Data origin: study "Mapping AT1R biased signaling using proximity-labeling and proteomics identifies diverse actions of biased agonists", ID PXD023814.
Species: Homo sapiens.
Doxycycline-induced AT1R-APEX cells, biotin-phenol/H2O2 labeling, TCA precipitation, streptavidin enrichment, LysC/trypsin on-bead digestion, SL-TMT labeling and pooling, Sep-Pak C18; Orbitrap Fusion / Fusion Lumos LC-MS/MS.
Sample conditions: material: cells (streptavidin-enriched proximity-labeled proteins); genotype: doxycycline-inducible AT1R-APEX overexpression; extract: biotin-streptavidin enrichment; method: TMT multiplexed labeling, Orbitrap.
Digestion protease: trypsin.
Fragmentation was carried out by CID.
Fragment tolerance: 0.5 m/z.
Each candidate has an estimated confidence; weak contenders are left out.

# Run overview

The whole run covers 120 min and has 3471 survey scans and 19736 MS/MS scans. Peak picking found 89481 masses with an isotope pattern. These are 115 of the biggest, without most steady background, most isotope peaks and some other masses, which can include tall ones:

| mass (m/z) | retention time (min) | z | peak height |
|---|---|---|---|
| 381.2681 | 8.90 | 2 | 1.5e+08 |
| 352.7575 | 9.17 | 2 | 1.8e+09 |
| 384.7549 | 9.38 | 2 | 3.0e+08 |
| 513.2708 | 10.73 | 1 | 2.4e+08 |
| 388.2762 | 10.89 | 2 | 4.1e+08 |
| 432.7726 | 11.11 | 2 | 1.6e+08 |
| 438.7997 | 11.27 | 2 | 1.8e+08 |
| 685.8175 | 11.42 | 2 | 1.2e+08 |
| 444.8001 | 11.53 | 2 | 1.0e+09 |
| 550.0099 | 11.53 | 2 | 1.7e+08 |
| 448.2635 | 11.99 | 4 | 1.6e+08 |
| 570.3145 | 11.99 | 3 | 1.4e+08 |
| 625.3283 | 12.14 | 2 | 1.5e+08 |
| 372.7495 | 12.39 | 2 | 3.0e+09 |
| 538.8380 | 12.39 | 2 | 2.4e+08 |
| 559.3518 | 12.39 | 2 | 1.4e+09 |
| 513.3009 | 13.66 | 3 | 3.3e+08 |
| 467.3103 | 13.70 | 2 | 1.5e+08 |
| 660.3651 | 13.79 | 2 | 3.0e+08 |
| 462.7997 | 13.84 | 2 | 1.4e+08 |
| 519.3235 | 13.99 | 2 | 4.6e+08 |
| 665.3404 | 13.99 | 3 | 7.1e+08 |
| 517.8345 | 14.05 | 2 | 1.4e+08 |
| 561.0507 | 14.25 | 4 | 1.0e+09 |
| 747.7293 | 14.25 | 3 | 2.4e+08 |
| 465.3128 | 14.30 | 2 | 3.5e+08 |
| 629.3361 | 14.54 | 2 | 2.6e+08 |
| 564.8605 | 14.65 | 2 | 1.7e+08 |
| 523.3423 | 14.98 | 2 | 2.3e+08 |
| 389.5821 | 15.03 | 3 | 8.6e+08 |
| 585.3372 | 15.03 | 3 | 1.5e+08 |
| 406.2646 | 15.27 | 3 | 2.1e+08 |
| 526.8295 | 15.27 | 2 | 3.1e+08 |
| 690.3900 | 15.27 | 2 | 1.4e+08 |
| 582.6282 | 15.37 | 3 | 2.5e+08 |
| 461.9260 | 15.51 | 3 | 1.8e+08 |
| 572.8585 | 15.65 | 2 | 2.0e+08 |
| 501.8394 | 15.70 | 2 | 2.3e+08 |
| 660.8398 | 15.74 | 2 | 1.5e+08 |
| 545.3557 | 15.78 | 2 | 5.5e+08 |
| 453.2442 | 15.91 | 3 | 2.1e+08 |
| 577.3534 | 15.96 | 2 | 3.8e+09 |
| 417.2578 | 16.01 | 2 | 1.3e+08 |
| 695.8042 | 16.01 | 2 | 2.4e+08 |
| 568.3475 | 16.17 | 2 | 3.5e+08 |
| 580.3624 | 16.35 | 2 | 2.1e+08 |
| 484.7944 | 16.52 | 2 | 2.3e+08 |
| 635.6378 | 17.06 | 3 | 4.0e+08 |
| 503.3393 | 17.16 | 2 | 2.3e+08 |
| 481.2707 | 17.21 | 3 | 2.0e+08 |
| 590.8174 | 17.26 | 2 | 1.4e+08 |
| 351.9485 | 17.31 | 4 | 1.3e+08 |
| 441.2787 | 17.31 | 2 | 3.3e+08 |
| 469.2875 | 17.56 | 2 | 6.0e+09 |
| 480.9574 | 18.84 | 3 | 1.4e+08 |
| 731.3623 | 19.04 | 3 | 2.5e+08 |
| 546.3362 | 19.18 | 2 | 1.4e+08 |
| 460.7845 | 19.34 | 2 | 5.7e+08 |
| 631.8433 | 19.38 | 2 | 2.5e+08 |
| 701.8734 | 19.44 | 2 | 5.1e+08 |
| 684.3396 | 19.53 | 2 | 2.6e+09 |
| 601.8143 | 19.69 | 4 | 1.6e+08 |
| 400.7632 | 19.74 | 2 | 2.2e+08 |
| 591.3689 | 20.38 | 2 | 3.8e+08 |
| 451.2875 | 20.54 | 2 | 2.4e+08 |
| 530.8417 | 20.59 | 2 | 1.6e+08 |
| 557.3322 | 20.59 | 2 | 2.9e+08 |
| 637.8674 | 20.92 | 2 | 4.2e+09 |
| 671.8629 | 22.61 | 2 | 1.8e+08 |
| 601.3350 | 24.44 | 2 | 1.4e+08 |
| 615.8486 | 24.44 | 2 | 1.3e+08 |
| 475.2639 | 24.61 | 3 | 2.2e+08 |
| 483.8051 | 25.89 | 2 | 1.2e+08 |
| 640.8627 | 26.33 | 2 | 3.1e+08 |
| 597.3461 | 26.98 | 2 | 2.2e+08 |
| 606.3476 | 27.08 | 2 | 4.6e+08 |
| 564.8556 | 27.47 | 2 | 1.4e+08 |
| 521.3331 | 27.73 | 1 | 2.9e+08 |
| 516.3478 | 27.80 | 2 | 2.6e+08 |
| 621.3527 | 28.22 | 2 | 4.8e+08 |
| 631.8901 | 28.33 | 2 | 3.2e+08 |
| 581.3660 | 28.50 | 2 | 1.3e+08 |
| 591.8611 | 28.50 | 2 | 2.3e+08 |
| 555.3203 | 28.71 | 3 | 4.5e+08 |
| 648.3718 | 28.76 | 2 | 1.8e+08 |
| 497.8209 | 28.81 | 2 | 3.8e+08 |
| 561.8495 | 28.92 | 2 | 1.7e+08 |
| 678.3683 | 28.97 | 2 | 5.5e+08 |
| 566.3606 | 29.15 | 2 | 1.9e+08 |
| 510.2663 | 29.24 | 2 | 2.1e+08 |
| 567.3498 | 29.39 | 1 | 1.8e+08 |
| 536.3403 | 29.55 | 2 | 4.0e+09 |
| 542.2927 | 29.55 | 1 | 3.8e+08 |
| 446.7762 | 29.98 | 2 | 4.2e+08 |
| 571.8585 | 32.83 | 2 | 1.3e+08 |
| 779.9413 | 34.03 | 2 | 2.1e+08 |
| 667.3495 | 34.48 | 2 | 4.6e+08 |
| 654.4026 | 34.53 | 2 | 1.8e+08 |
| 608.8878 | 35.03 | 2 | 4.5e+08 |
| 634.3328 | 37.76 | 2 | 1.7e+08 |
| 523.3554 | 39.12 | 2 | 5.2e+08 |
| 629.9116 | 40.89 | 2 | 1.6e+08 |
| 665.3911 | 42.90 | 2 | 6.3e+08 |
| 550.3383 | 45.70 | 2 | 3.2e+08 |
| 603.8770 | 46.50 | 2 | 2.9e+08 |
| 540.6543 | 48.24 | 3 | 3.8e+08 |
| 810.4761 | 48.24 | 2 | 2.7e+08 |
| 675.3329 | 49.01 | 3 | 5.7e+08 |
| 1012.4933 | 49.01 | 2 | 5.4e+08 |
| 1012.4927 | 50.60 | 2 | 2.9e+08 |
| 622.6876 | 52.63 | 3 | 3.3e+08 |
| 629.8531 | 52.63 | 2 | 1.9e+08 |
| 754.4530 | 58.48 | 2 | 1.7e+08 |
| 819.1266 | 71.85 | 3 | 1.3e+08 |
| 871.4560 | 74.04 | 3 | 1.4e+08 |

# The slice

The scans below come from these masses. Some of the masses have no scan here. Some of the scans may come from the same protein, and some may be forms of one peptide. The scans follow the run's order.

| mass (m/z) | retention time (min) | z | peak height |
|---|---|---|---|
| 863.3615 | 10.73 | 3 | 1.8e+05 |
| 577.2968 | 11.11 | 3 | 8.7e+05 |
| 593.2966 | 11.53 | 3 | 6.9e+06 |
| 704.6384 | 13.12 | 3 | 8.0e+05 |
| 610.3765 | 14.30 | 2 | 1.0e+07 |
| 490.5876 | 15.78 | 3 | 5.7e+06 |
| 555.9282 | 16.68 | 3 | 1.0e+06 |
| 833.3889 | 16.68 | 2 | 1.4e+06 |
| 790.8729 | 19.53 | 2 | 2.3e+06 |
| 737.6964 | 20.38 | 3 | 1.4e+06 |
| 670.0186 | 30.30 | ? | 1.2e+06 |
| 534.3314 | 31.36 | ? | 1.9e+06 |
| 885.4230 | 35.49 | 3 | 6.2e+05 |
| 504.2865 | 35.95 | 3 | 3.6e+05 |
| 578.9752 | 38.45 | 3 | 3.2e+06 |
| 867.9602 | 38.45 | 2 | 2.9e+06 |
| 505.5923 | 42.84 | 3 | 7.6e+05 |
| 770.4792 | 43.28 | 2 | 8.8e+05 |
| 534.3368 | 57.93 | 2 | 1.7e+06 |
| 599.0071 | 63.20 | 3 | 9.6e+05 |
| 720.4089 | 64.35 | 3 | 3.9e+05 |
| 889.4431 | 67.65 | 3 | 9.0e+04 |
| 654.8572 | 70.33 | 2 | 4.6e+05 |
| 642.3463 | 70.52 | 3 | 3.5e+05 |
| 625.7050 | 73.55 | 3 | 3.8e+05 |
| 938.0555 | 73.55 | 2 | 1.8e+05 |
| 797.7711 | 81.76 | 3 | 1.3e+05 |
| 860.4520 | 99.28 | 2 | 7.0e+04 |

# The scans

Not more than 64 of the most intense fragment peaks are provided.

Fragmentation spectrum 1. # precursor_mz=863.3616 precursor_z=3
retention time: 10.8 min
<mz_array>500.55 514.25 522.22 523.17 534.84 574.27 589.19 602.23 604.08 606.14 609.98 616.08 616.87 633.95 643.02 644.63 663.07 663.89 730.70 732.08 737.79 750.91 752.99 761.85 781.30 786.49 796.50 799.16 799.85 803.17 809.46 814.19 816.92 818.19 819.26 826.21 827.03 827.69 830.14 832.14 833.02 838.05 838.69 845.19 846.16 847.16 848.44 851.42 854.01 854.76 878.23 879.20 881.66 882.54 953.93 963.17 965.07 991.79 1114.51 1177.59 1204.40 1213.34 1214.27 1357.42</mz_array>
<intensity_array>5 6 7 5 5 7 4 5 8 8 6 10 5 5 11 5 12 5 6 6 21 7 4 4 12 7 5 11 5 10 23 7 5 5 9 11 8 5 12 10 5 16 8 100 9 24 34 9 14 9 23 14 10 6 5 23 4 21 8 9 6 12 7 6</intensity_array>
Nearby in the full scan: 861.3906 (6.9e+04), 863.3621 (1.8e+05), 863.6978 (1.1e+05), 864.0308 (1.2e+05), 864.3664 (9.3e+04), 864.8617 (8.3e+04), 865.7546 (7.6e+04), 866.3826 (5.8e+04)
Labelled peaks: 606.14 is y_7, 663.07 is y_8 +G, 1357.42 is y_16, 514.25 is b_11^2+, 616.08 is b_13^2+ +GF, 644.63 is b_14^2+ +G, 737.79 is b_16^2+ +GE, 781.30 is b_17^2+ +S, 838.05 is b_19^2+ +GG, 881.66 is b_20^2+ +S, 963.17 is b_21^2+ +Y, 991.79 is b_22^2+ +G, 826.21 is y_9 or b_8, 1213.34 is b_27^2+ or b_13-H2O, 663.89 is y_8 iso1
Shortlist: {"(+229.16)-GGSGGSHGGGSGFGGESGGSYGGGEEASG": 0.90}
Protein: Keratin, type I cytoskeletal 9 (KRT9, P35527) (or a close relative), a common contaminant

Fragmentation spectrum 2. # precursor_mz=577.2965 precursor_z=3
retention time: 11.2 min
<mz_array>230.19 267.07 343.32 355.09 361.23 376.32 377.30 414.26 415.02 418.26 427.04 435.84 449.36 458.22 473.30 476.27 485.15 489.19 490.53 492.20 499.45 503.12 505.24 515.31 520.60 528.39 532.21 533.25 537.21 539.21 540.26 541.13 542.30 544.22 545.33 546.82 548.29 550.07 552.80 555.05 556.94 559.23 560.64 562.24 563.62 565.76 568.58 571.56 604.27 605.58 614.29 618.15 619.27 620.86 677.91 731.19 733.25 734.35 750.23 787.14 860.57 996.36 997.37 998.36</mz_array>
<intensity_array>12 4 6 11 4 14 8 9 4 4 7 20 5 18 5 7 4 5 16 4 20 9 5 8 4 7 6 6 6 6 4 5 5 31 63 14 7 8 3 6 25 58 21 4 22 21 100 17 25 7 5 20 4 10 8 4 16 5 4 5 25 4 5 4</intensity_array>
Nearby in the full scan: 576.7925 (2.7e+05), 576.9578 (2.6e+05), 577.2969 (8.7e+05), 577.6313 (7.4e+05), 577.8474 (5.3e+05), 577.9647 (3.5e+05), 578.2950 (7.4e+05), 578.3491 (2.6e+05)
Labelled peaks: 376.32 is y_1 +K(+229.16), 604.27 is y_3 +NN, 733.25 is y_4 +E, 435.84 is y_5^2+ +H, 556.94 is y_7^2+ +LE, 614.29 is y_8^2+ +D, 503.12 is b_3 +(+229.16)-ASD, 618.15 is b_4 +D, 731.19 is b_5 +L, 860.57 is b_6 +E, 997.37 is b_7 +H, 499.45 is b_7^2+, 563.62 is b_8^2+ +E, 620.86 is b_9^2+ +N, 677.91 is b_10^2+ +N, 485.15 is b_3-H2O, 571.56 is precursor-H2O^3+, 619.27 is b_4 iso1, 734.35 is y_4 iso1
Shortlist: {"(+229.16)-ASDDLEHENNK(+229.16)": 0.99}
Protein: Isoform 4 of 1-phosphatidylinositol 4,5-bisphosphate phosphodiesterase beta-4 (PLCB4, Q15147-5)

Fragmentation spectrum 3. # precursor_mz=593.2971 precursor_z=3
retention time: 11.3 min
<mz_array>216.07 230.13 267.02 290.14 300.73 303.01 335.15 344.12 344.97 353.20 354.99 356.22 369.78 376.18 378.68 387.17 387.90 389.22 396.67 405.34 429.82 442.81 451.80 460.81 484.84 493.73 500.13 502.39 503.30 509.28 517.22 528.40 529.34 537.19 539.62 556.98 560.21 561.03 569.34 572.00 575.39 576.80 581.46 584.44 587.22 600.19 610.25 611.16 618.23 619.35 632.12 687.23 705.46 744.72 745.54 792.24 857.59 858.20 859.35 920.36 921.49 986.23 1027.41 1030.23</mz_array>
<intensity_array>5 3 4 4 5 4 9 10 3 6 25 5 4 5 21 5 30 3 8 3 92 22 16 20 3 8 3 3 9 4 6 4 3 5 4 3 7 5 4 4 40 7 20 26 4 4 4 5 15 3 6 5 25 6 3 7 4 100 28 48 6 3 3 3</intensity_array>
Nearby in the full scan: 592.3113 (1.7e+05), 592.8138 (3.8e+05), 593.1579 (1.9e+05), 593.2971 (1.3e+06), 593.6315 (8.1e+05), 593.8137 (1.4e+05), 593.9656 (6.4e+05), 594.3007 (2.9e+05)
Labelled peaks: 290.14 is y_2 +DR, 389.22 is y_3 +V, 503.30 is y_4 +N, 632.12 is y_5 +E, 858.20 is y_7 +PE, 429.82 is y_7^2+, 986.23 is y_8 +Q, 493.73 is y_8^2+, 537.19 is y_9^2+ +S, 517.22 is b_3 +(+229.16)-TVS, 618.23 is b_4 +T, 705.46 is b_5 +S, 792.24 is b_6 +S, 396.67 is b_6^2+, 920.36 is b_7 +Q, 460.81 is b_7^2+, 509.28 is b_8^2+ +P, 600.19 is b_4-H2O, 687.23 is b_5-H2O, 451.80 is b_7-H2O^2+, 303.01 is a_1, 619.35 is b_4 iso1, 859.35 is y_7 iso1, 921.49 is b_7 iso1
Shortlist: {"(+229.16)-TVSTSSQPEENVDR": 0.99}
Protein: Tyrosine-protein kinase ABL2 (ABL2, P42684)

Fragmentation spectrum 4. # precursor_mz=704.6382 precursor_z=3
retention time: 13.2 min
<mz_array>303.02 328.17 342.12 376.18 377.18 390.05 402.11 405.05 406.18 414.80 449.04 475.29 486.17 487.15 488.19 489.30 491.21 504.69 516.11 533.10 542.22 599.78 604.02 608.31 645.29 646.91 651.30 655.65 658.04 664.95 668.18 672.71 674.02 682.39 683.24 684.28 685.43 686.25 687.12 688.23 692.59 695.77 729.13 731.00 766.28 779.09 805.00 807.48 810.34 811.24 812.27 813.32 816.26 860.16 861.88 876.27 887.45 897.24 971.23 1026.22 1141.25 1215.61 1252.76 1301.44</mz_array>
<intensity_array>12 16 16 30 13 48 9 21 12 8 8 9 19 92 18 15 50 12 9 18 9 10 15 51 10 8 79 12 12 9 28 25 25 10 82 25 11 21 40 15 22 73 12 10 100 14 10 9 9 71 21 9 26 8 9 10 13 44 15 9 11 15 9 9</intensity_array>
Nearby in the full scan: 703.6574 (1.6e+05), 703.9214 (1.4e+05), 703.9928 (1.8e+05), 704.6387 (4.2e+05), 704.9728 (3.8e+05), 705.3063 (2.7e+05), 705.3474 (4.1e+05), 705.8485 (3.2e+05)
Labelled peaks: 303.02 is y_2 +QR, 390.05 is y_3 +S, 491.21 is y_4 +T, 766.28 is y_6 +DC(+57.02), 897.24 is y_7 +M, 449.04 is y_7^2+, 1026.22 is y_8 +E, 1141.25 is y_9 +D, 1301.44 is y_10 +C(+57.02), 487.15 is b_2 +(+229.16)-EQ, 683.24 is b_4 +PV, 971.23 is b_6 +QC(+57.02), 1215.61 is b_8 +DE, 608.31 is b_8^2+, 674.02 is b_9^2+ +M, 861.88 is b_12^2+ +DC(+57.02)T, 651.30 is y_5 or y_10^2+, 811.24 is b_11^2+ or b_5, 488.19 is b_2 iso1, 684.28 is b_4 iso1
Shortlist: {"(+229.16)-EQPVQC(+57.02)DEMDC(+57.02)TSQR": 0.99}
Protein: Terminal uridylyltransferase 4 (TUT4, Q5TAX3)

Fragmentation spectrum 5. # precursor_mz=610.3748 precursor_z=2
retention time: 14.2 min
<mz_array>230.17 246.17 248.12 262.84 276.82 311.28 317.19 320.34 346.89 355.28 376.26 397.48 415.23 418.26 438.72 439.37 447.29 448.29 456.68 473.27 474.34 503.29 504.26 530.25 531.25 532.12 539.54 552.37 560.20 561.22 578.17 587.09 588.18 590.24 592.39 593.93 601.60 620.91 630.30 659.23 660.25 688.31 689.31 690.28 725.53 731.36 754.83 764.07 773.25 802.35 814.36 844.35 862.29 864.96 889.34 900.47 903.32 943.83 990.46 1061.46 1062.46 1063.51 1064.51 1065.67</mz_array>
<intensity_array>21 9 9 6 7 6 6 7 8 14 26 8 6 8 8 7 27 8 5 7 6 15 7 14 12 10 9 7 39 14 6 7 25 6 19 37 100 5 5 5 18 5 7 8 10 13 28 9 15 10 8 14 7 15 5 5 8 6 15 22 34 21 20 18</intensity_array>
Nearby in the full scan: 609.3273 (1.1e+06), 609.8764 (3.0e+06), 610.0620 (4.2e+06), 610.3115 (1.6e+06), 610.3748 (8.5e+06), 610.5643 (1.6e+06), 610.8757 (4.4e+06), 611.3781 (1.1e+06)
Labelled peaks: 376.26 is y_1 +K(+229.16), 447.29 is y_2 +A, 689.31 is y_4 +QN, 802.35 is y_5 +I, 889.34 is y_6 +S, 418.26 is b_2 +(+229.16)-TS, 659.23 is b_4 +IQ, 773.25 is b_5 +N, 844.35 is b_6 +A, 503.29 is a_3, 601.60 is precursor-H2O^2+, 448.29 is y_2 iso1
Shortlist: {"(+229.16)-TSIQNAK(+229.16)": 0.95}
Protein: Jhy protein homolog (JHY, Q6NUN7)

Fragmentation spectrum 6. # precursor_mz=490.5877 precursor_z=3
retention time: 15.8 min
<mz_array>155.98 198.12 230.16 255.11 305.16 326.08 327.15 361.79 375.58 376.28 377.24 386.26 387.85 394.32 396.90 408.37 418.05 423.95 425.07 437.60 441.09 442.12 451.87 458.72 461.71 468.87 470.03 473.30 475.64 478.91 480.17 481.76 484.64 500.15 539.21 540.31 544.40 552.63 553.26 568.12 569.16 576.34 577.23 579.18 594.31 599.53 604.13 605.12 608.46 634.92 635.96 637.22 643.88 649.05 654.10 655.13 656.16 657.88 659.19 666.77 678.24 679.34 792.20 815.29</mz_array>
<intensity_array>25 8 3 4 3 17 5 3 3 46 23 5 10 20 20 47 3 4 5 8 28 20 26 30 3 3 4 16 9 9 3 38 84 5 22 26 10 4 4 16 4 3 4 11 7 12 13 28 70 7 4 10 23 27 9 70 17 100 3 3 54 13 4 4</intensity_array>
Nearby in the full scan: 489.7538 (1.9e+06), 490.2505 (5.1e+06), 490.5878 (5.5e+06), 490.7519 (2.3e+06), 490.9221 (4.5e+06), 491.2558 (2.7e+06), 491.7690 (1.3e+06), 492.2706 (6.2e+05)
Labelled peaks: 155.98 is y_1 +H, 255.11 is y_2 +V, 568.12 is y_5 +GQQ, 655.13 is y_6 +S, 792.20 is y_7 +H, 396.90 is y_7^2+, 539.21 is y_9^2+ +WV, 579.18 is b_2 +(+229.16)-YW, 678.24 is b_3 +V, 815.29 is b_4 +H, 408.37 is b_4^2+, 451.87 is b_5^2+ +S, 480.17 is b_6^2+ +G, 544.40 is b_7^2+ +Q, 608.46 is b_8^2+ +Q, 657.88 is b_9^2+ +V, 484.64 is precursor-H2O^3+, 569.16 is y_5 iso1, 656.16 is y_6 iso1, 679.34 is b_3 iso1
Shortlist: {"(+229.16)-YWVHSGQQVH": 0.99}
Protein: Biotin--protein ligase (HLCS, P50747)

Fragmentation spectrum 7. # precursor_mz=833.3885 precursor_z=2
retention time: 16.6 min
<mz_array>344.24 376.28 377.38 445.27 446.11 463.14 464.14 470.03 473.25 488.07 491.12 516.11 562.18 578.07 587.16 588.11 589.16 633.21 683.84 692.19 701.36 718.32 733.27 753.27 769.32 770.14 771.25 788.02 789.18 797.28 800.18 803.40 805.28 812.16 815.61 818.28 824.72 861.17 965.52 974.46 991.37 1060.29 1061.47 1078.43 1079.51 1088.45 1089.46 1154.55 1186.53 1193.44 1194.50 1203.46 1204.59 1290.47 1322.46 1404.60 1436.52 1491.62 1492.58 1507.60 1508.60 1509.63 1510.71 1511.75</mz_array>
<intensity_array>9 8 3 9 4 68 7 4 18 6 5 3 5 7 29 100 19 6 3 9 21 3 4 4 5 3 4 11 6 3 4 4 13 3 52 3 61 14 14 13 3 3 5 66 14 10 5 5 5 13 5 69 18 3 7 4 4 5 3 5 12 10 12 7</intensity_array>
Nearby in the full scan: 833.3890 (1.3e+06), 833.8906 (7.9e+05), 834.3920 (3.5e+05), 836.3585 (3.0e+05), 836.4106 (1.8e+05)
Labelled peaks: 463.14 is y_4, 578.07 is y_5 +D, 692.19 is y_6 +N, 805.28 is y_7 +L, 965.52 is y_8 +C(+57.02), 1078.43 is y_9 +L, 1193.44 is y_10 +D, 1322.46 is y_11 +E, 344.24 is b_1 +(+229.16)-N, 473.25 is b_2 +E, 588.11 is b_3 +D, 701.36 is b_4 +L, 861.17 is b_5 +C(+57.02), 974.46 is b_6 +L, 1088.45 is b_7 +N, 1203.46 is b_8 +D, 1290.47 is b_9 +S, 1404.60 is b_10 +N, 1491.62 is b_11 +S, 1061.47 is y_9-NH3, 1186.53 is b_8-NH3, 445.27 is a_2, 824.72 is precursor-H2O^2+, 464.14 is y_4 iso1, 589.16 is b_3 iso1, 1079.51 is y_9 iso1, 1089.46 is b_7 iso1, 1194.50 is y_10 iso1, 1204.59 is b_8 iso1, 1492.58 is b_11 iso1
Shortlist: {"(+229.16)-NEDLC(+57.02)LNDSNSR": 0.99}
Protein: Zinc finger FYVE domain-containing protein 16 (ZFYVE16, Q7Z3T8)

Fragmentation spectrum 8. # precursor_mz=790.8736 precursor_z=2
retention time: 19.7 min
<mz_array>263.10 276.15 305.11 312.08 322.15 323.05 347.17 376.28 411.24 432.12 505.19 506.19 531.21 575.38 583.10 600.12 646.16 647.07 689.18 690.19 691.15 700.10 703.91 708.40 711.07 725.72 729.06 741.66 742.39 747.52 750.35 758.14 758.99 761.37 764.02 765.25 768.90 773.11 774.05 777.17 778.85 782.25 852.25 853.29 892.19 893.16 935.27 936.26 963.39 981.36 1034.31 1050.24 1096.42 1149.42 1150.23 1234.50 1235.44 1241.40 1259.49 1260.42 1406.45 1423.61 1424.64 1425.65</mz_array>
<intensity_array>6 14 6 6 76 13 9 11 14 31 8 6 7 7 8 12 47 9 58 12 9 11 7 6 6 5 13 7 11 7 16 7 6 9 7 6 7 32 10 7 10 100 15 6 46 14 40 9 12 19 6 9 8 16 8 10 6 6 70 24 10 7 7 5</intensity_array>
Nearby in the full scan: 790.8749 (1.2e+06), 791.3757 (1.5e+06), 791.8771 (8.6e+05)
Labelled peaks: 276.15 is y_2 +TR, 347.17 is y_3 +A, 689.18 is y_7, 935.27 is y_9 +MD, 1050.24 is y_10 +D, 1149.42 is y_11 +V, 575.38 is y_11^2+, 432.12 is b_2 +(+229.16)-SD, 531.21 is b_3 +V, 646.16 is b_4 +D, 777.17 is b_5 +M, 892.19 is b_6 +D, 963.39 is b_7 +A, 1034.31 is b_8 +A, 1234.50 is b_10 +AE, 1406.45 is b_12 +AT, 600.12 is y_6-H2O, 647.07 is b_4 iso1, 690.19 is y_7 iso1, 893.16 is b_6 iso1, 936.26 is y_9 iso1, 1150.23 is y_11 iso1, 1235.44 is b_10 iso1
Shortlist: {"(+229.16)-SDVDMDAAAEATR": 0.99}
Protein: Rho guanine nucleotide exchange factor 11 (ARHGEF11, O15085)

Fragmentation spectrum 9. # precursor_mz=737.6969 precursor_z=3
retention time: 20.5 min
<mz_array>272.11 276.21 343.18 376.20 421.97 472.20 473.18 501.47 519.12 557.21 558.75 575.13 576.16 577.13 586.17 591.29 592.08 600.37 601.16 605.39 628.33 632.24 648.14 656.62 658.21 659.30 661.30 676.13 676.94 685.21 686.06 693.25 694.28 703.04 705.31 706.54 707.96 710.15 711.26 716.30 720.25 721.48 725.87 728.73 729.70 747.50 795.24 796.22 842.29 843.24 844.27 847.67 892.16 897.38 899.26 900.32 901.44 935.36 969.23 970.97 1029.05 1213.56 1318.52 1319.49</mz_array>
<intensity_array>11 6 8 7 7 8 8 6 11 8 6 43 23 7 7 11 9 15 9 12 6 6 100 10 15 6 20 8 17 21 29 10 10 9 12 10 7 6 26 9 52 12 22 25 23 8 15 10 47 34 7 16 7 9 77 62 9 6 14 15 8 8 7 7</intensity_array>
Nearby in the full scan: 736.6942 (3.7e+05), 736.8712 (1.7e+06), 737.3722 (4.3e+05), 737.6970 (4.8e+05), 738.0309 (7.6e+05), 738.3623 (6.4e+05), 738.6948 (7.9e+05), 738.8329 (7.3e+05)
Labelled peaks: 272.11 is y_2 +PR, 343.18 is y_3 +A, 472.20 is y_4 +E, 658.21 is y_6 +GE, 842.29 is y_8 +PS, 899.26 is y_9 +G, 586.17 is y_12^2+ +GTL, 693.25 is y_15^2+ +ASG, 575.13 is b_3 +(+229.16)-DTE, 897.38 is b_7, 600.37 is b_11^2+, 656.62 is b_12^2+ +L, 685.21 is b_13^2+ +G, 605.39 is y_13-H2O^2+, 711.26 is b_5-H2O, 591.29 is b_11-H2O^2+, 659.30 is y_6 iso1
Shortlist: {"(+229.16)-DTEPGPASGGTLGPSGEEAPR": 0.99}
Protein: Protein MTSS 2 (MTSS2, Q765P7)

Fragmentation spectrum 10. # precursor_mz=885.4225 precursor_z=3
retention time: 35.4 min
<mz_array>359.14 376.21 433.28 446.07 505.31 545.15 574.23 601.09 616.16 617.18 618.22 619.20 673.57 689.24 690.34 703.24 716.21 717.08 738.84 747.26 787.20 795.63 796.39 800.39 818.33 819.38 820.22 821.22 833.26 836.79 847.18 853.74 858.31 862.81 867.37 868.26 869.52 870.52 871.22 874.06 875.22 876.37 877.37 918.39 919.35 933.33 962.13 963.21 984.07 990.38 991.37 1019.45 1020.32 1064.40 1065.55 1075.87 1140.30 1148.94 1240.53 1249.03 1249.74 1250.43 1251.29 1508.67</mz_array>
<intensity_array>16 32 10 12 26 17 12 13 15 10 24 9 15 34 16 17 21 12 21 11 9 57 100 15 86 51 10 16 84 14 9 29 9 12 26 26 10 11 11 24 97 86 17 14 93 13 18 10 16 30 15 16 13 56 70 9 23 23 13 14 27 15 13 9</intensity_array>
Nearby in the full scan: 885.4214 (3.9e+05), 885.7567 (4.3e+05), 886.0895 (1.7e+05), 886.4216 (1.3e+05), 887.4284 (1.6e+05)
Labelled peaks: 376.21 is y_1 +K(+229.16), 505.31 is y_2 +E, 618.22 is y_3 +I, 689.24 is y_4 +A, 818.33 is y_5 +E, 933.33 is y_6 +D, 1064.40 is y_7 +M, 1508.67 is y_11, 833.26 is y_12^2+ +R, 1148.94 is y_19^2+, 446.07 is b_2 +(+229.16)-ES, 545.15 is b_3 +V, 616.16 is b_4 +A, 703.24 is b_5 +S, 875.22 is b_7 +GD, 990.38 is b_8 +D, 673.57 is b_11^2+ +RAE, 795.63 is b_13^2+ +ED, 919.35 is b_15^2+ +MD, 1075.87 is b_18^2+ +EAI, 800.39 is y_5-H2O, 359.14 is b_1 or y_1-NH3, 619.20 is y_3 iso1, 690.34 is y_4 iso1, 819.38 is y_5 iso1, 991.37 is b_8 iso1
Shortlist: {"(+229.16)-ESVASGDDRAEEDMDEAIEK(+229.16)": 0.99}
Protein: Microtubule-associated protein 1B (MAP1B, P46821)

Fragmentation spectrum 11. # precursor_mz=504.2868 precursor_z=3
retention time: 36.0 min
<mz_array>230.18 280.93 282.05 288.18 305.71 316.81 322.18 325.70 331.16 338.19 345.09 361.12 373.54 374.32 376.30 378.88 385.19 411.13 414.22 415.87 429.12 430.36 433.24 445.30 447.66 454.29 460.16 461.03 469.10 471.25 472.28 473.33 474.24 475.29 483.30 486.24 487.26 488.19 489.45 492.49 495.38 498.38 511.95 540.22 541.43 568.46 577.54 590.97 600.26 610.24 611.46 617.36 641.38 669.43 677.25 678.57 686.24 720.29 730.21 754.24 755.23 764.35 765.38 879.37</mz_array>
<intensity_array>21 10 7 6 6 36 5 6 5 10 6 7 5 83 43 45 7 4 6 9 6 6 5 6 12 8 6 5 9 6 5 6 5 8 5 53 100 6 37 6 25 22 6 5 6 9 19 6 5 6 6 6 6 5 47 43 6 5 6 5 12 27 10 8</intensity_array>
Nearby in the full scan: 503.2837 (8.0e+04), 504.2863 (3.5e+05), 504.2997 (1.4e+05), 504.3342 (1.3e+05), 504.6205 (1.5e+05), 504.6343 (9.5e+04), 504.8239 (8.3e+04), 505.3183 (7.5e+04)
Labelled peaks: 376.30 is y_1 +K(+229.16), 489.45 is y_2 +L, 617.36 is y_3 +Q, 764.35 is y_4 +F, 879.37 is y_5 +D, 316.81 is b_3^2+ +(+229.16)-RMD, 374.32 is b_4^2+ +D, 447.66 is b_5^2+ +F, 568.46 is b_7^2+ +QL, 765.38 is y_4 iso1
Shortlist: {"(+229.16)-RMDDFQLK(+229.16)": 0.98}
Protein: Terminal uridylyltransferase 4 (TUT4, Q5TAX3)

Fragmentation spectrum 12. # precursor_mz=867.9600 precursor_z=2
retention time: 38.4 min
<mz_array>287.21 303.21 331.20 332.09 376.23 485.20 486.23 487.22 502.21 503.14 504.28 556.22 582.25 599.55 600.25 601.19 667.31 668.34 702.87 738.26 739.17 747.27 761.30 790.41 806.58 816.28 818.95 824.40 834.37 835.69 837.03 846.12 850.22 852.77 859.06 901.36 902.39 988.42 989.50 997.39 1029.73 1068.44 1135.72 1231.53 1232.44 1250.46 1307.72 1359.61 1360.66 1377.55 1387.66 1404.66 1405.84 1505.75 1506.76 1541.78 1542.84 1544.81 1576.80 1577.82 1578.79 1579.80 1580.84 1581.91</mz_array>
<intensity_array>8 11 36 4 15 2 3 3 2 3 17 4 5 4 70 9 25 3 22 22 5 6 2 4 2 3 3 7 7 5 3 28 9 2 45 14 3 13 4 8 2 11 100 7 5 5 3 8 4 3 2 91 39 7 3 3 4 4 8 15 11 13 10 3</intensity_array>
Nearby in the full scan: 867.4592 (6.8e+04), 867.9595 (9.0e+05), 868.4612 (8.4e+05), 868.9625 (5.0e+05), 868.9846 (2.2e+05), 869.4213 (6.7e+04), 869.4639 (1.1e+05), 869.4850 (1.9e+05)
Labelled peaks: 376.23 is y_1 +K(+229.16), 504.28 is y_2 +Q, 667.31 is y_3 +Y, 738.26 is y_4 +A, 901.36 is y_5 +Y, 988.42 is y_6 +S, 1135.72 is y_7 +F, 1250.46 is y_8 +D, 1307.72 is y_9 +G, 1404.66 is y_10 +P, 702.87 is y_10^2+, 331.20 is b_1 +(+229.16)-T, 485.20 is b_3 +PG, 600.25 is b_4 +D, 747.27 is b_5 +F, 834.37 is b_6 +S, 997.39 is b_7 +Y, 1068.44 is b_8 +A, 1231.53 is b_9 +Y, 1359.61 is b_10 +Q, 486.23 is y_2-H2O, 487.22 is y_2-NH3, 1387.66 is y_10-NH3, 582.25 is b_4-H2O, 816.28 is b_6-H2O, 303.21 is a_1, 859.06 is precursor-H2O^2+, 601.19 is b_4 iso1, 668.34 is y_3 iso1, 739.17 is y_4 iso1, 902.39 is y_5 iso1, 989.50 is y_6 iso1, 1232.44 is b_9 iso1, 1360.66 is b_10 iso1, 1405.84 is y_10 iso1
Shortlist: {"(+229.16)-TPGDFSYAYQK(+229.16)": 0.99}
Protein: Microtubule-associated protein 1B (MAP1B, P46821)

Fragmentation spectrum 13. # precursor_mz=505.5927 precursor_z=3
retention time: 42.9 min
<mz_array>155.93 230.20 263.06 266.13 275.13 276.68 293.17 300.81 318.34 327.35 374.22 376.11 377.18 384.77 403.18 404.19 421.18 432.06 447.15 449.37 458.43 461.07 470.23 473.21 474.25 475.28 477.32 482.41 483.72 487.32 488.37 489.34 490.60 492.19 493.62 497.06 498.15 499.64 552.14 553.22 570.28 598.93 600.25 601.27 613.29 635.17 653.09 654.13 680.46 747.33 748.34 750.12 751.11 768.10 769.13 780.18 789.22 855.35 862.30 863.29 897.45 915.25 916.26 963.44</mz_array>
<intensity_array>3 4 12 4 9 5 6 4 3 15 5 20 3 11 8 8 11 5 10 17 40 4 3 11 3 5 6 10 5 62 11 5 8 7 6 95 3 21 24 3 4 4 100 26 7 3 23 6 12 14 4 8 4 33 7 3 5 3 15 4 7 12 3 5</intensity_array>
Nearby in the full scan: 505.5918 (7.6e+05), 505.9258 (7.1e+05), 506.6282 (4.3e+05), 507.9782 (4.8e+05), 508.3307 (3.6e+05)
Labelled peaks: 155.93 is y_1 +H, 293.17 is y_2 +H, 421.18 is y_3 +Q, 552.14 is y_4 +M, 653.09 is y_5 +T, 327.35 is y_5^2+, 768.10 is y_6 +D, 384.77 is y_6^2+, 915.25 is y_7 +F, 458.43 is y_7^2+, 487.32 is b_3 +(+229.16)-ASV, 600.25 is b_4 +L, 747.33 is b_5 +F, 374.22 is b_5^2+, 862.30 is b_6 +D, 963.44 is b_7 +T, 482.41 is b_7^2+, 680.46 is b_10^2+ +MQH, 275.13 is y_2-H2O, 403.18 is y_3-H2O, 473.21 is b_7-H2O^2+, 499.64 is precursor-H2O^3+, 488.37 is b_3 iso1, 553.22 is y_4 iso1, 601.27 is b_4 iso1, 654.13 is y_5 iso1, 748.34 is b_5 iso1, 769.13 is y_6 iso1, 863.29 is b_6 iso1, 916.26 is y_7 iso1
Shortlist: {"(+229.16)-ASVLFDTMQHH": 0.99}
Protein: Microtubule-associated protein 1B (MAP1B, P46821)

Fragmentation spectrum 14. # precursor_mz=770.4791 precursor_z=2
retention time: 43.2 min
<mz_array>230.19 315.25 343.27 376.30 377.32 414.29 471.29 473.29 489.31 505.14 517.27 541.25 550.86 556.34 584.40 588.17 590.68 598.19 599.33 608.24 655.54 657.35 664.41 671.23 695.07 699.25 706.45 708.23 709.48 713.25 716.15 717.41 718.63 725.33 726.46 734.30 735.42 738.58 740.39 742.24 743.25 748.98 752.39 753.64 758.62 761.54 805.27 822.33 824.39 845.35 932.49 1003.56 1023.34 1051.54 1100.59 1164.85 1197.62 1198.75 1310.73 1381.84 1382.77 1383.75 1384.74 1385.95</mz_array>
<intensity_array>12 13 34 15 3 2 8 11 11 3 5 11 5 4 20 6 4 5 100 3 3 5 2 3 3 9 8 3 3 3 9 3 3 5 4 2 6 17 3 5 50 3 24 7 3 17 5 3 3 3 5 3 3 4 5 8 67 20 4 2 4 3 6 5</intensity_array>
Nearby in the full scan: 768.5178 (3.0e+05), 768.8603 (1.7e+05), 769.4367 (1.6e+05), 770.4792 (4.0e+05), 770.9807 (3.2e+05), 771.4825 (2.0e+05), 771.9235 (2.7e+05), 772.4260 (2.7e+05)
Labelled peaks: 376.30 is y_1 +K(+229.16), 489.31 is y_2 +I, 716.15 is y_4 +QV, 845.35 is y_5 +E, 932.49 is y_6 +S, 1003.56 is y_7 +A, 1100.59 is y_8 +P, 550.86 is y_8^2+, 1197.62 is y_9 +P, 599.33 is y_9^2+, 343.27 is b_1 +(+229.16)-L, 608.24 is b_4 +PPA, 824.39 is b_6 +SE, 1051.54 is b_8 +QV, 1164.85 is b_9 +I, 471.29 is y_2-H2O, 699.25 is y_4-NH3, 315.25 is a_1, 761.54 is precursor-H2O^2+, 377.32 is y_1 iso1, 1198.75 is y_9 iso1
Shortlist: {"(+229.16)-LPPASEQVIK(+229.16)": 0.99}
Protein: Protein MTSS 2 (MTSS2, Q765P7)

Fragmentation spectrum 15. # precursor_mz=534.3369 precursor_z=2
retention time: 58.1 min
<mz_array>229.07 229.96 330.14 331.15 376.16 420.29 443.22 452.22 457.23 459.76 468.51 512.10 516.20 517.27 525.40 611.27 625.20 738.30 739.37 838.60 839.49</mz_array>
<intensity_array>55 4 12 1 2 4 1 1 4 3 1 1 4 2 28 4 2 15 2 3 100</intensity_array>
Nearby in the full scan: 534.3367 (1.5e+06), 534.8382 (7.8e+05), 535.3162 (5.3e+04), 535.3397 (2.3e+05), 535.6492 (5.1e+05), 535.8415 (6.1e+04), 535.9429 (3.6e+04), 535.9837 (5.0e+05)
Labelled peaks: 229.07 is y_2 +PL, 611.27 is y_6, 457.23 is b_2 +(+229.16)-QV, 625.20 is b_4 +PA, 738.30 is b_5 +L, 839.49 is b_6 +T, 330.14 is y_3 or a_1, 525.40 is precursor-H2O^2+, 739.37 is b_5 iso1
Shortlist: {"(+229.16)-QVPALTPL": 0.98}
Protein: Biotin--protein ligase (HLCS, P50747)

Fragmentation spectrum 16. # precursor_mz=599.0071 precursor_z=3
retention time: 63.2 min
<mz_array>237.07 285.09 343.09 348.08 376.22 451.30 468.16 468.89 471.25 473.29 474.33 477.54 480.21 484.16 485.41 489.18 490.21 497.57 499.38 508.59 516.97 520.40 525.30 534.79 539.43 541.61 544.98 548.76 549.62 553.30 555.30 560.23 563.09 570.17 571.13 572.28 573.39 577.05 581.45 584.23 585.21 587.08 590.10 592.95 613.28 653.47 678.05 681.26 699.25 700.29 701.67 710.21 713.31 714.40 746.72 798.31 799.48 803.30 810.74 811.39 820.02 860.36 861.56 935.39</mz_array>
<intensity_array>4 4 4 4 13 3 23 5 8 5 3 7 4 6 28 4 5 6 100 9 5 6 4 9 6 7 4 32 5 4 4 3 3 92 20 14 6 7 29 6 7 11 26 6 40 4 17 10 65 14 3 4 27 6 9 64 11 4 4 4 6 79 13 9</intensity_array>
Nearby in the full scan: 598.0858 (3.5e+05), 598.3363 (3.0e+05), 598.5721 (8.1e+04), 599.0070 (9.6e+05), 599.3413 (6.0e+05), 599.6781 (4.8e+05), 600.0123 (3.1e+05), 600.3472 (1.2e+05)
Labelled peaks: 473.29 is y_4, 237.07 is y_4^2+, 570.17 is y_5 +P, 699.25 is y_6 +E, 798.31 is y_7 +V, 935.39 is y_8 +H, 468.16 is y_8^2+, 343.09 is b_1 +(+229.16)-I, 471.25 is b_2 +Q, 713.31 is b_4 +EL, 860.36 is b_5 +F, 499.38 is b_6^2+ +H, 548.76 is b_7^2+ +V, 613.28 is b_8^2+ +E, 746.72 is b_11^2+ +PGL, 285.09 is y_2-H2O, 681.26 is b_10-H2O^2+ or y_6-H2O, 571.13 is y_5 iso1, 700.29 is y_6 iso1, 714.40 is b_4 iso1, 799.48 is y_7 iso1, 861.56 is b_5 iso1
Shortlist: {"(+229.16)-IQELFHVEPGLQR": 0.99}
Protein: E3 ubiquitin-protein ligase UHRF1 (UHRF1, Q96T88)

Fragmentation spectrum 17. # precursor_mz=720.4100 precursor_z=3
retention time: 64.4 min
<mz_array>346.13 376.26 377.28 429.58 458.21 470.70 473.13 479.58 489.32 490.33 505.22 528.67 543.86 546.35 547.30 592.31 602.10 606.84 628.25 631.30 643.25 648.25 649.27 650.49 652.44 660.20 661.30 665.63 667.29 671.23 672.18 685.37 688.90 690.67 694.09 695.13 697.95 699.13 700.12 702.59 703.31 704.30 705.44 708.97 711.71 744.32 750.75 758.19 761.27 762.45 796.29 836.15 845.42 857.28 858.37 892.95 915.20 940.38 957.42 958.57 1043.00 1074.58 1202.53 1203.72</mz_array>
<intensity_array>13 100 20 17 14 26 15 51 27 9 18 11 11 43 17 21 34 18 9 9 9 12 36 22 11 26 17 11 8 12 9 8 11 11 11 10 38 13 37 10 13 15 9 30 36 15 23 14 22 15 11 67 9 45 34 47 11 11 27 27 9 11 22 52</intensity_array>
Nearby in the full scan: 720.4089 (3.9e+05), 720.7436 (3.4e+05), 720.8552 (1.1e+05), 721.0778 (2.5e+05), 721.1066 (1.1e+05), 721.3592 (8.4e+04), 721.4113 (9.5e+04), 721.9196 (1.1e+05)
Labelled peaks: 376.26 is y_1 +K(+229.16), 489.32 is y_2 +L, 546.35 is y_3 +G, 660.20 is y_4 +N, 761.27 is y_5 +T, 957.42 is y_7 +PV, 479.58 is y_7^2+, 543.86 is y_8^2+ +E, 857.28 is b_5, 1202.53 is b_8 +SEE, 602.10 is b_8^2+, 700.12 is b_10^2+ +PV, 836.15 is b_13^2+ +TNG, 744.32 is y_5-NH3, 628.25 is b_3-NH3, 758.19 is b_4 or y_12^2+, 377.28 is y_1 iso1, 490.33 is y_2 iso1, 547.30 is y_3 iso1
Shortlist: {"(+229.16)-QWTLVSEEPVTNGLK(+229.16)": 0.99}
Protein: Vang-like protein 2 (VANGL2, Q9ULK5)

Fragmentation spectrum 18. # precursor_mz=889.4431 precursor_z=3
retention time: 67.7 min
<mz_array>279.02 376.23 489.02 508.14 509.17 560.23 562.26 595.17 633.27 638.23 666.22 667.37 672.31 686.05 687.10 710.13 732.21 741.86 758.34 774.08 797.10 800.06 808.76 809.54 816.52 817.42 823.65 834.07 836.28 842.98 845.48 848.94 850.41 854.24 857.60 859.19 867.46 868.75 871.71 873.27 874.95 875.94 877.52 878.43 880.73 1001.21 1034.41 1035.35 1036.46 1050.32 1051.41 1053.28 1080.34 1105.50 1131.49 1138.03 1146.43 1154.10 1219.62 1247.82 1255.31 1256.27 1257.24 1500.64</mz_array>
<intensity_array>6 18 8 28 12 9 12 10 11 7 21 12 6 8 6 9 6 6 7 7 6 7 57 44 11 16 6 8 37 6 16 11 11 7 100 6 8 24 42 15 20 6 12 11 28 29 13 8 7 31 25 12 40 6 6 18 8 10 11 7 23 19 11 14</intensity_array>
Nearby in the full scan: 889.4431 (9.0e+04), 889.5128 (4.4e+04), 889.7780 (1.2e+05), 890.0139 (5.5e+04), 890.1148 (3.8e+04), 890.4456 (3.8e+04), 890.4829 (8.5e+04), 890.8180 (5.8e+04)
Labelled peaks: none made
Shortlist: unidentified

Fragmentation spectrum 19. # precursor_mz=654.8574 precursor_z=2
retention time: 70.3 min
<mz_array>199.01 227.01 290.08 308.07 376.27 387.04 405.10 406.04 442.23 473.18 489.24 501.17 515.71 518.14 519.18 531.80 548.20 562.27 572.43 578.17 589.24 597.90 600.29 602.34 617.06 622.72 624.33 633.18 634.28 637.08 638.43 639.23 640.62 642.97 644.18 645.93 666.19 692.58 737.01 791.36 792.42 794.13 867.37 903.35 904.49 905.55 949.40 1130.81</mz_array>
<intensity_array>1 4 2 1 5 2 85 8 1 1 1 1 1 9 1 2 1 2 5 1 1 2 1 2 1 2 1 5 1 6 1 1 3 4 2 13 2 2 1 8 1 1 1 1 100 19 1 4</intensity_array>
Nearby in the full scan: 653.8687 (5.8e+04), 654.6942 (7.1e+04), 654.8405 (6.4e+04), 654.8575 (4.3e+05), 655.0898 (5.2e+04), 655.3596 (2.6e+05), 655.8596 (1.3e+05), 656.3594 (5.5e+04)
Labelled peaks: 405.10 is y_3 +PEC(+57.02), 518.14 is y_4 +L, 791.36 is b_5, 904.49 is b_6 +L, 290.08 is y_2-H2O, 387.04 is y_3-H2O, 645.93 is precursor-H2O^2+, 406.04 is y_3 iso1, 519.18 is y_4 iso1, 792.42 is b_5 iso1, 905.55 is b_6 iso1
Shortlist: {"(+229.16)-VITTFLPEC(+57.02)": 0.99}
Protein: Terminal uridylyltransferase 4 (TUT4, Q5TAX3)

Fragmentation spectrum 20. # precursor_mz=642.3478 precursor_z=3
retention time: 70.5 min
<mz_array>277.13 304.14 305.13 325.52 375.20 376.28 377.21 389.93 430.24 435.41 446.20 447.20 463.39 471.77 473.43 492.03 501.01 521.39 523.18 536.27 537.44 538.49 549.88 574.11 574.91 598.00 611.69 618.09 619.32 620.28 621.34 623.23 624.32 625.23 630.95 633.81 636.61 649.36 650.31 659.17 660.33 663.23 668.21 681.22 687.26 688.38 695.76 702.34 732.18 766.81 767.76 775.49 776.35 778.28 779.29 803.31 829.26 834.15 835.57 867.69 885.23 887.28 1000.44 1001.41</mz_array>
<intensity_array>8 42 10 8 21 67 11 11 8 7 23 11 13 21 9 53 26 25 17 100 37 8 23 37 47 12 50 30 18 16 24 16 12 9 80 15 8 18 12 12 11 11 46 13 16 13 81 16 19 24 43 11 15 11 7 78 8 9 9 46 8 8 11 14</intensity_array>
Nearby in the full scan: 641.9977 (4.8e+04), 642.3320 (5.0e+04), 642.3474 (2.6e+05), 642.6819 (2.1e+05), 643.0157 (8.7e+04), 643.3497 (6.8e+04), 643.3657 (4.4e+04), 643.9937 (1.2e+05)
Labelled peaks: 376.28 is y_1 +K(+229.16), 536.27 is y_2 +C(+57.02), 649.36 is y_3 +I, 778.28 is y_4 +E, 463.39 is y_5^2+ +F, 618.09 is b_3 +(+229.16)-C(+57.02)EV, 887.28 is b_6 +PAT, 1000.44 is b_7 +L, 501.01 is b_7^2+, 574.11 is b_8^2+ +F, 695.76 is b_10^2+ +EI, 775.49 is b_11^2+ +C(+57.02), 435.41 is b_6-H2O^2+, 492.03 is b_7-H2O^2+, 389.93 is y_4^2+ or b_1, 636.61 is precursor-H2O^3+, 377.21 is y_1 iso1, 537.44 is y_2 iso1, 779.29 is y_4 iso1
Shortlist: {"(+229.16)-C(+57.02)EVPATLFEIC(+57.02)K(+229.16)": 0.99}
Protein: Gem-associated protein 4 (GEMIN4, P57678)

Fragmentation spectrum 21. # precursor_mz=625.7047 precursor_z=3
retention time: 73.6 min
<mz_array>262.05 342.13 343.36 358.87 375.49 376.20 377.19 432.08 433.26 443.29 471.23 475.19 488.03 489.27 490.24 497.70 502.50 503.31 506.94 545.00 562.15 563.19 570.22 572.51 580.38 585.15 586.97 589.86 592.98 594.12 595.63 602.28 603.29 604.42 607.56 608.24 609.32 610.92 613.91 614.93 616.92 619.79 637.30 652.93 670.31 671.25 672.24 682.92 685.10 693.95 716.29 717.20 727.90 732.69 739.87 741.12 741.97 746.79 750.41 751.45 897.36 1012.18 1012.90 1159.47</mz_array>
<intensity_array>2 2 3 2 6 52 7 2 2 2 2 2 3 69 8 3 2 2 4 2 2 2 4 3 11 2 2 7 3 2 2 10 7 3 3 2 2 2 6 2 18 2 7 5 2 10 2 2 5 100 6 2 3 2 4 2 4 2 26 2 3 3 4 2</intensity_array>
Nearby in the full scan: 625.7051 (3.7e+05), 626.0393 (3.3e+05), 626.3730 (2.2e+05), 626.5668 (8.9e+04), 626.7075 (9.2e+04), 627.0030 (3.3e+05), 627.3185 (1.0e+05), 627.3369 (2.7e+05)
Labelled peaks: 376.20 is y_1 +K(+229.16), 489.27 is y_2 +L, 602.28 is y_3 +L, 716.29 is y_4 +N, 570.22 is b_3 +(+229.16)-IVQ, 671.25 is b_4 +T, 897.36 is b_6 +PE, 1159.47 is b_8 +DF, 580.38 is b_8^2+, 637.30 is b_9^2+ +N, 693.95 is b_10^2+ +L, 471.23 is y_2-H2O, 750.41 is b_11^2+ or b_5-H2O, 377.19 is y_1 iso1, 490.24 is y_2 iso1, 672.24 is b_4 iso1, 717.20 is y_4 iso1
Shortlist: {"(+229.16)-IVQTPEDFNLLK(+229.16)": 0.99}
Protein: Biotin--protein ligase (HLCS, P50747)

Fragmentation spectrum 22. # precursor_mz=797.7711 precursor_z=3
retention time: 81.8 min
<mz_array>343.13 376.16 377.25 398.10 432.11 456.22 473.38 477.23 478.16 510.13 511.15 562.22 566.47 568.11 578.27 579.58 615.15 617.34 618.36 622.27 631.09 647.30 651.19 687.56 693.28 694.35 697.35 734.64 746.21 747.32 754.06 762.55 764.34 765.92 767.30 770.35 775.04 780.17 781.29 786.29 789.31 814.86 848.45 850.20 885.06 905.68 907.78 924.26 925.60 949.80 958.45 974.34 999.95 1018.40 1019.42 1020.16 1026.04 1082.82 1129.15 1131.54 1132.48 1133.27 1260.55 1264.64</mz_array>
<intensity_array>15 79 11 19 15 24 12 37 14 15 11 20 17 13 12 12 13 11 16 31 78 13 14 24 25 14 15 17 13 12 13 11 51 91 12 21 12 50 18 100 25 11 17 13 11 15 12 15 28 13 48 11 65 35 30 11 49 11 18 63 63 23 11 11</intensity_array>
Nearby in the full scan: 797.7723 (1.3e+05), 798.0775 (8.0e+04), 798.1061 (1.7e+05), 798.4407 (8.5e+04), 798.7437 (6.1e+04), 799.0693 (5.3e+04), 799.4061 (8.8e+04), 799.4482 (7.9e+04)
Labelled peaks: 376.16 is y_1 +K(+229.16), 477.23 is y_2 +T, 578.27 is y_3 +T, 693.28 is y_4 +D, 764.34 is y_5 +A, 1260.55 is y_10, 631.09 is y_10^2+, 687.56 is y_11^2+ +L, 848.45 is b_5, 1018.40 is b_7 +GI, 1131.54 is b_8 +L, 814.86 is b_13^2+, 850.20 is b_14^2+ +A, 958.45 is b_16^2+ +DT, 377.25 is y_1 iso1, 478.16 is y_2 iso1, 694.35 is y_4 iso1
Shortlist: {"(+229.16)-VWFADGILPNGEVADTTK(+229.16)": 0.99}
Protein: Zinc finger FYVE domain-containing protein 16 (ZFYVE16, Q7Z3T8)

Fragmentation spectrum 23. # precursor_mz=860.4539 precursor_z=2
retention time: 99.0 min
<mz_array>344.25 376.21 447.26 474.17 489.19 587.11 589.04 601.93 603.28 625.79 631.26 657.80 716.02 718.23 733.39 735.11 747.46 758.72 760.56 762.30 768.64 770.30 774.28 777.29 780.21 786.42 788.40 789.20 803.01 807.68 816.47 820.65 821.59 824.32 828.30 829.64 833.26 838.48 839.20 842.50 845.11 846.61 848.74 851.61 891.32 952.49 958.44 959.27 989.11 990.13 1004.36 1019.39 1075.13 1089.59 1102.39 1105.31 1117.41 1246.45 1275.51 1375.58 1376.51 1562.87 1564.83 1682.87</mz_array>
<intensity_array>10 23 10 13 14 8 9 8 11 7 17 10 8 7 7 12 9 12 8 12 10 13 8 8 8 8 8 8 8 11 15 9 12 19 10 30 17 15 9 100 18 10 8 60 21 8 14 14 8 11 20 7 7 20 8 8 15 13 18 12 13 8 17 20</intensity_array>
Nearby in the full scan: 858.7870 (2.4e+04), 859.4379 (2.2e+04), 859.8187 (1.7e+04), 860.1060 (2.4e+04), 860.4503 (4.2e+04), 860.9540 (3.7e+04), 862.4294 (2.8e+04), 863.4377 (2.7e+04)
Labelled peaks: 474.17 is y_4, 958.44 is y_8, 1275.51 is y_10 +WM, 1376.51 is y_11 +T, 344.25 is b_1 +(+229.16)-N, 631.26 is b_3 +TW, 762.30 is b_4 +M, 891.32 is b_5 +E, 1004.36 is b_6 +L, 1117.41 is b_7 +L, 1246.45 is b_8 +E, 1375.58 is b_9 +E, 603.28 is a_3 or y_5, 851.61 is precursor-H2O^2+
Shortlist: {"(+229.16)-NTWMELLEEAVR": 0.99}
Protein: Rho guanine nucleotide exchange factor 11 (ARHGEF11, O15085)

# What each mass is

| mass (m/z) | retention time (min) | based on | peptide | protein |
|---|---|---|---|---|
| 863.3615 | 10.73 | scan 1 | (+229.16)-GGSGGSHGGGSGFGGESGGSYGGGEEASG | KRT9 (or a close relative), a contaminant |
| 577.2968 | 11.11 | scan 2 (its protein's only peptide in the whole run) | (+229.16)-ASDDLEHENNK(+229.16) | PLCB4 (rests on one peptide) |
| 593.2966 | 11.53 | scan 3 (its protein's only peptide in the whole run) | (+229.16)-TVSTSSQPEENVDR | ABL2 (rests on one peptide) |
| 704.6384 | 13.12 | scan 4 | (+229.16)-EQPVQC(+57.02)DEMDC(+57.02)TSQR | TUT4 |
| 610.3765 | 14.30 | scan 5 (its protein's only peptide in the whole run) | (+229.16)-TSIQNAK(+229.16) | JHY (rests on one peptide) |
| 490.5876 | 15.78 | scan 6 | (+229.16)-YWVHSGQQVH | HLCS |
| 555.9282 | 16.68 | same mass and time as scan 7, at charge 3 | (+229.16)-NEDLC(+57.02)LNDSNSR | ZFYVE16 |
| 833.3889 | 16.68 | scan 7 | (+229.16)-NEDLC(+57.02)LNDSNSR | ZFYVE16 |
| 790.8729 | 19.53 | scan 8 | (+229.16)-SDVDMDAAAEATR | ARHGEF11 |
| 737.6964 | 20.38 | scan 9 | (+229.16)-DTEPGPASGGTLGPSGEEAPR | MTSS2 |
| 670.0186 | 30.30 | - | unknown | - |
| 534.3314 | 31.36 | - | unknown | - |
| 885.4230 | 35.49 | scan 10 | (+229.16)-ESVASGDDRAEEDMDEAIEK(+229.16) | MAP1B |
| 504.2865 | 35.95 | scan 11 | (+229.16)-RMDDFQLK(+229.16) | TUT4 |
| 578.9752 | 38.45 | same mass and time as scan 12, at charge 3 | (+229.16)-TPGDFSYAYQK(+229.16) | MAP1B |
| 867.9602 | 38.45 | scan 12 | (+229.16)-TPGDFSYAYQK(+229.16) | MAP1B |
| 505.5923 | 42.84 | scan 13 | (+229.16)-ASVLFDTMQHH | MAP1B |
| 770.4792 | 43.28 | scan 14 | (+229.16)-LPPASEQVIK(+229.16) | MTSS2 |
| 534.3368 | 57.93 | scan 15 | (+229.16)-QVPALTPL | HLCS |
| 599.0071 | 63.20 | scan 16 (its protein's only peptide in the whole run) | (+229.16)-IQELFHVEPGLQR | UHRF1 (rests on one peptide) |
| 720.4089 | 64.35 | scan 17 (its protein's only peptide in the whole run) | (+229.16)-QWTLVSEEPVTNGLK(+229.16) | VANGL2 (rests on one peptide) |
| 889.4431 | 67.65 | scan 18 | unknown | - |
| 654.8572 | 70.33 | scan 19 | (+229.16)-VITTFLPEC(+57.02) | TUT4 |
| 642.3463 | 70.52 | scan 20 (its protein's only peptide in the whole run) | (+229.16)-C(+57.02)EVPATLFEIC(+57.02)K(+229.16) | GEMIN4 (rests on one peptide) |
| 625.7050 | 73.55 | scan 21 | (+229.16)-IVQTPEDFNLLK(+229.16) | HLCS |
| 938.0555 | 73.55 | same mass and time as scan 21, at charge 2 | (+229.16)-IVQTPEDFNLLK(+229.16) | HLCS |
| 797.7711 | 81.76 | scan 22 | (+229.16)-VWFADGILPNGEVADTTK(+229.16) | ZFYVE16 |
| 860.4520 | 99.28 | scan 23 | (+229.16)-NTWMELLEEAVR | ARHGEF11 |

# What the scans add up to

- Scans 4, 11 and 19: 3 peptides of Terminal uridylyltransferase 4 (TUT4, Q5TAX3). These scans cover residues 386-394, 553-560 and 761-775 of its 1644 residues.
- Scans 6, 15 and 21: 3 peptides of Biotin--protein ligase (HLCS, P50747). These scans cover residues 343-354, 379-386 and 666-675 of its 726 residues.
- Scans 7 and 22: 2 peptides of Zinc finger FYVE domain-containing protein 16 (ZFYVE16, Q7Z3T8). These scans cover residues 309-320 and 870-887 of its 1539 residues.
- Scans 8 and 23: 2 peptides of Rho guanine nucleotide exchange factor 11 (ARHGEF11, O15085). These scans cover residues 635-647 and 1068-1079 of its 1522 residues.
- Scans 9 and 14: 2 peptides of Protein MTSS 2 (MTSS2, Q765P7). These scans cover residues 238-247 and 404-424 of its 747 residues.
- Scans 10, 12 and 13: 3 peptides of Microtubule-associated protein 1B (MAP1B, P46821). These scans cover residues 991-1010, 1834-1844 and 1864-1874 of its 2468 residues.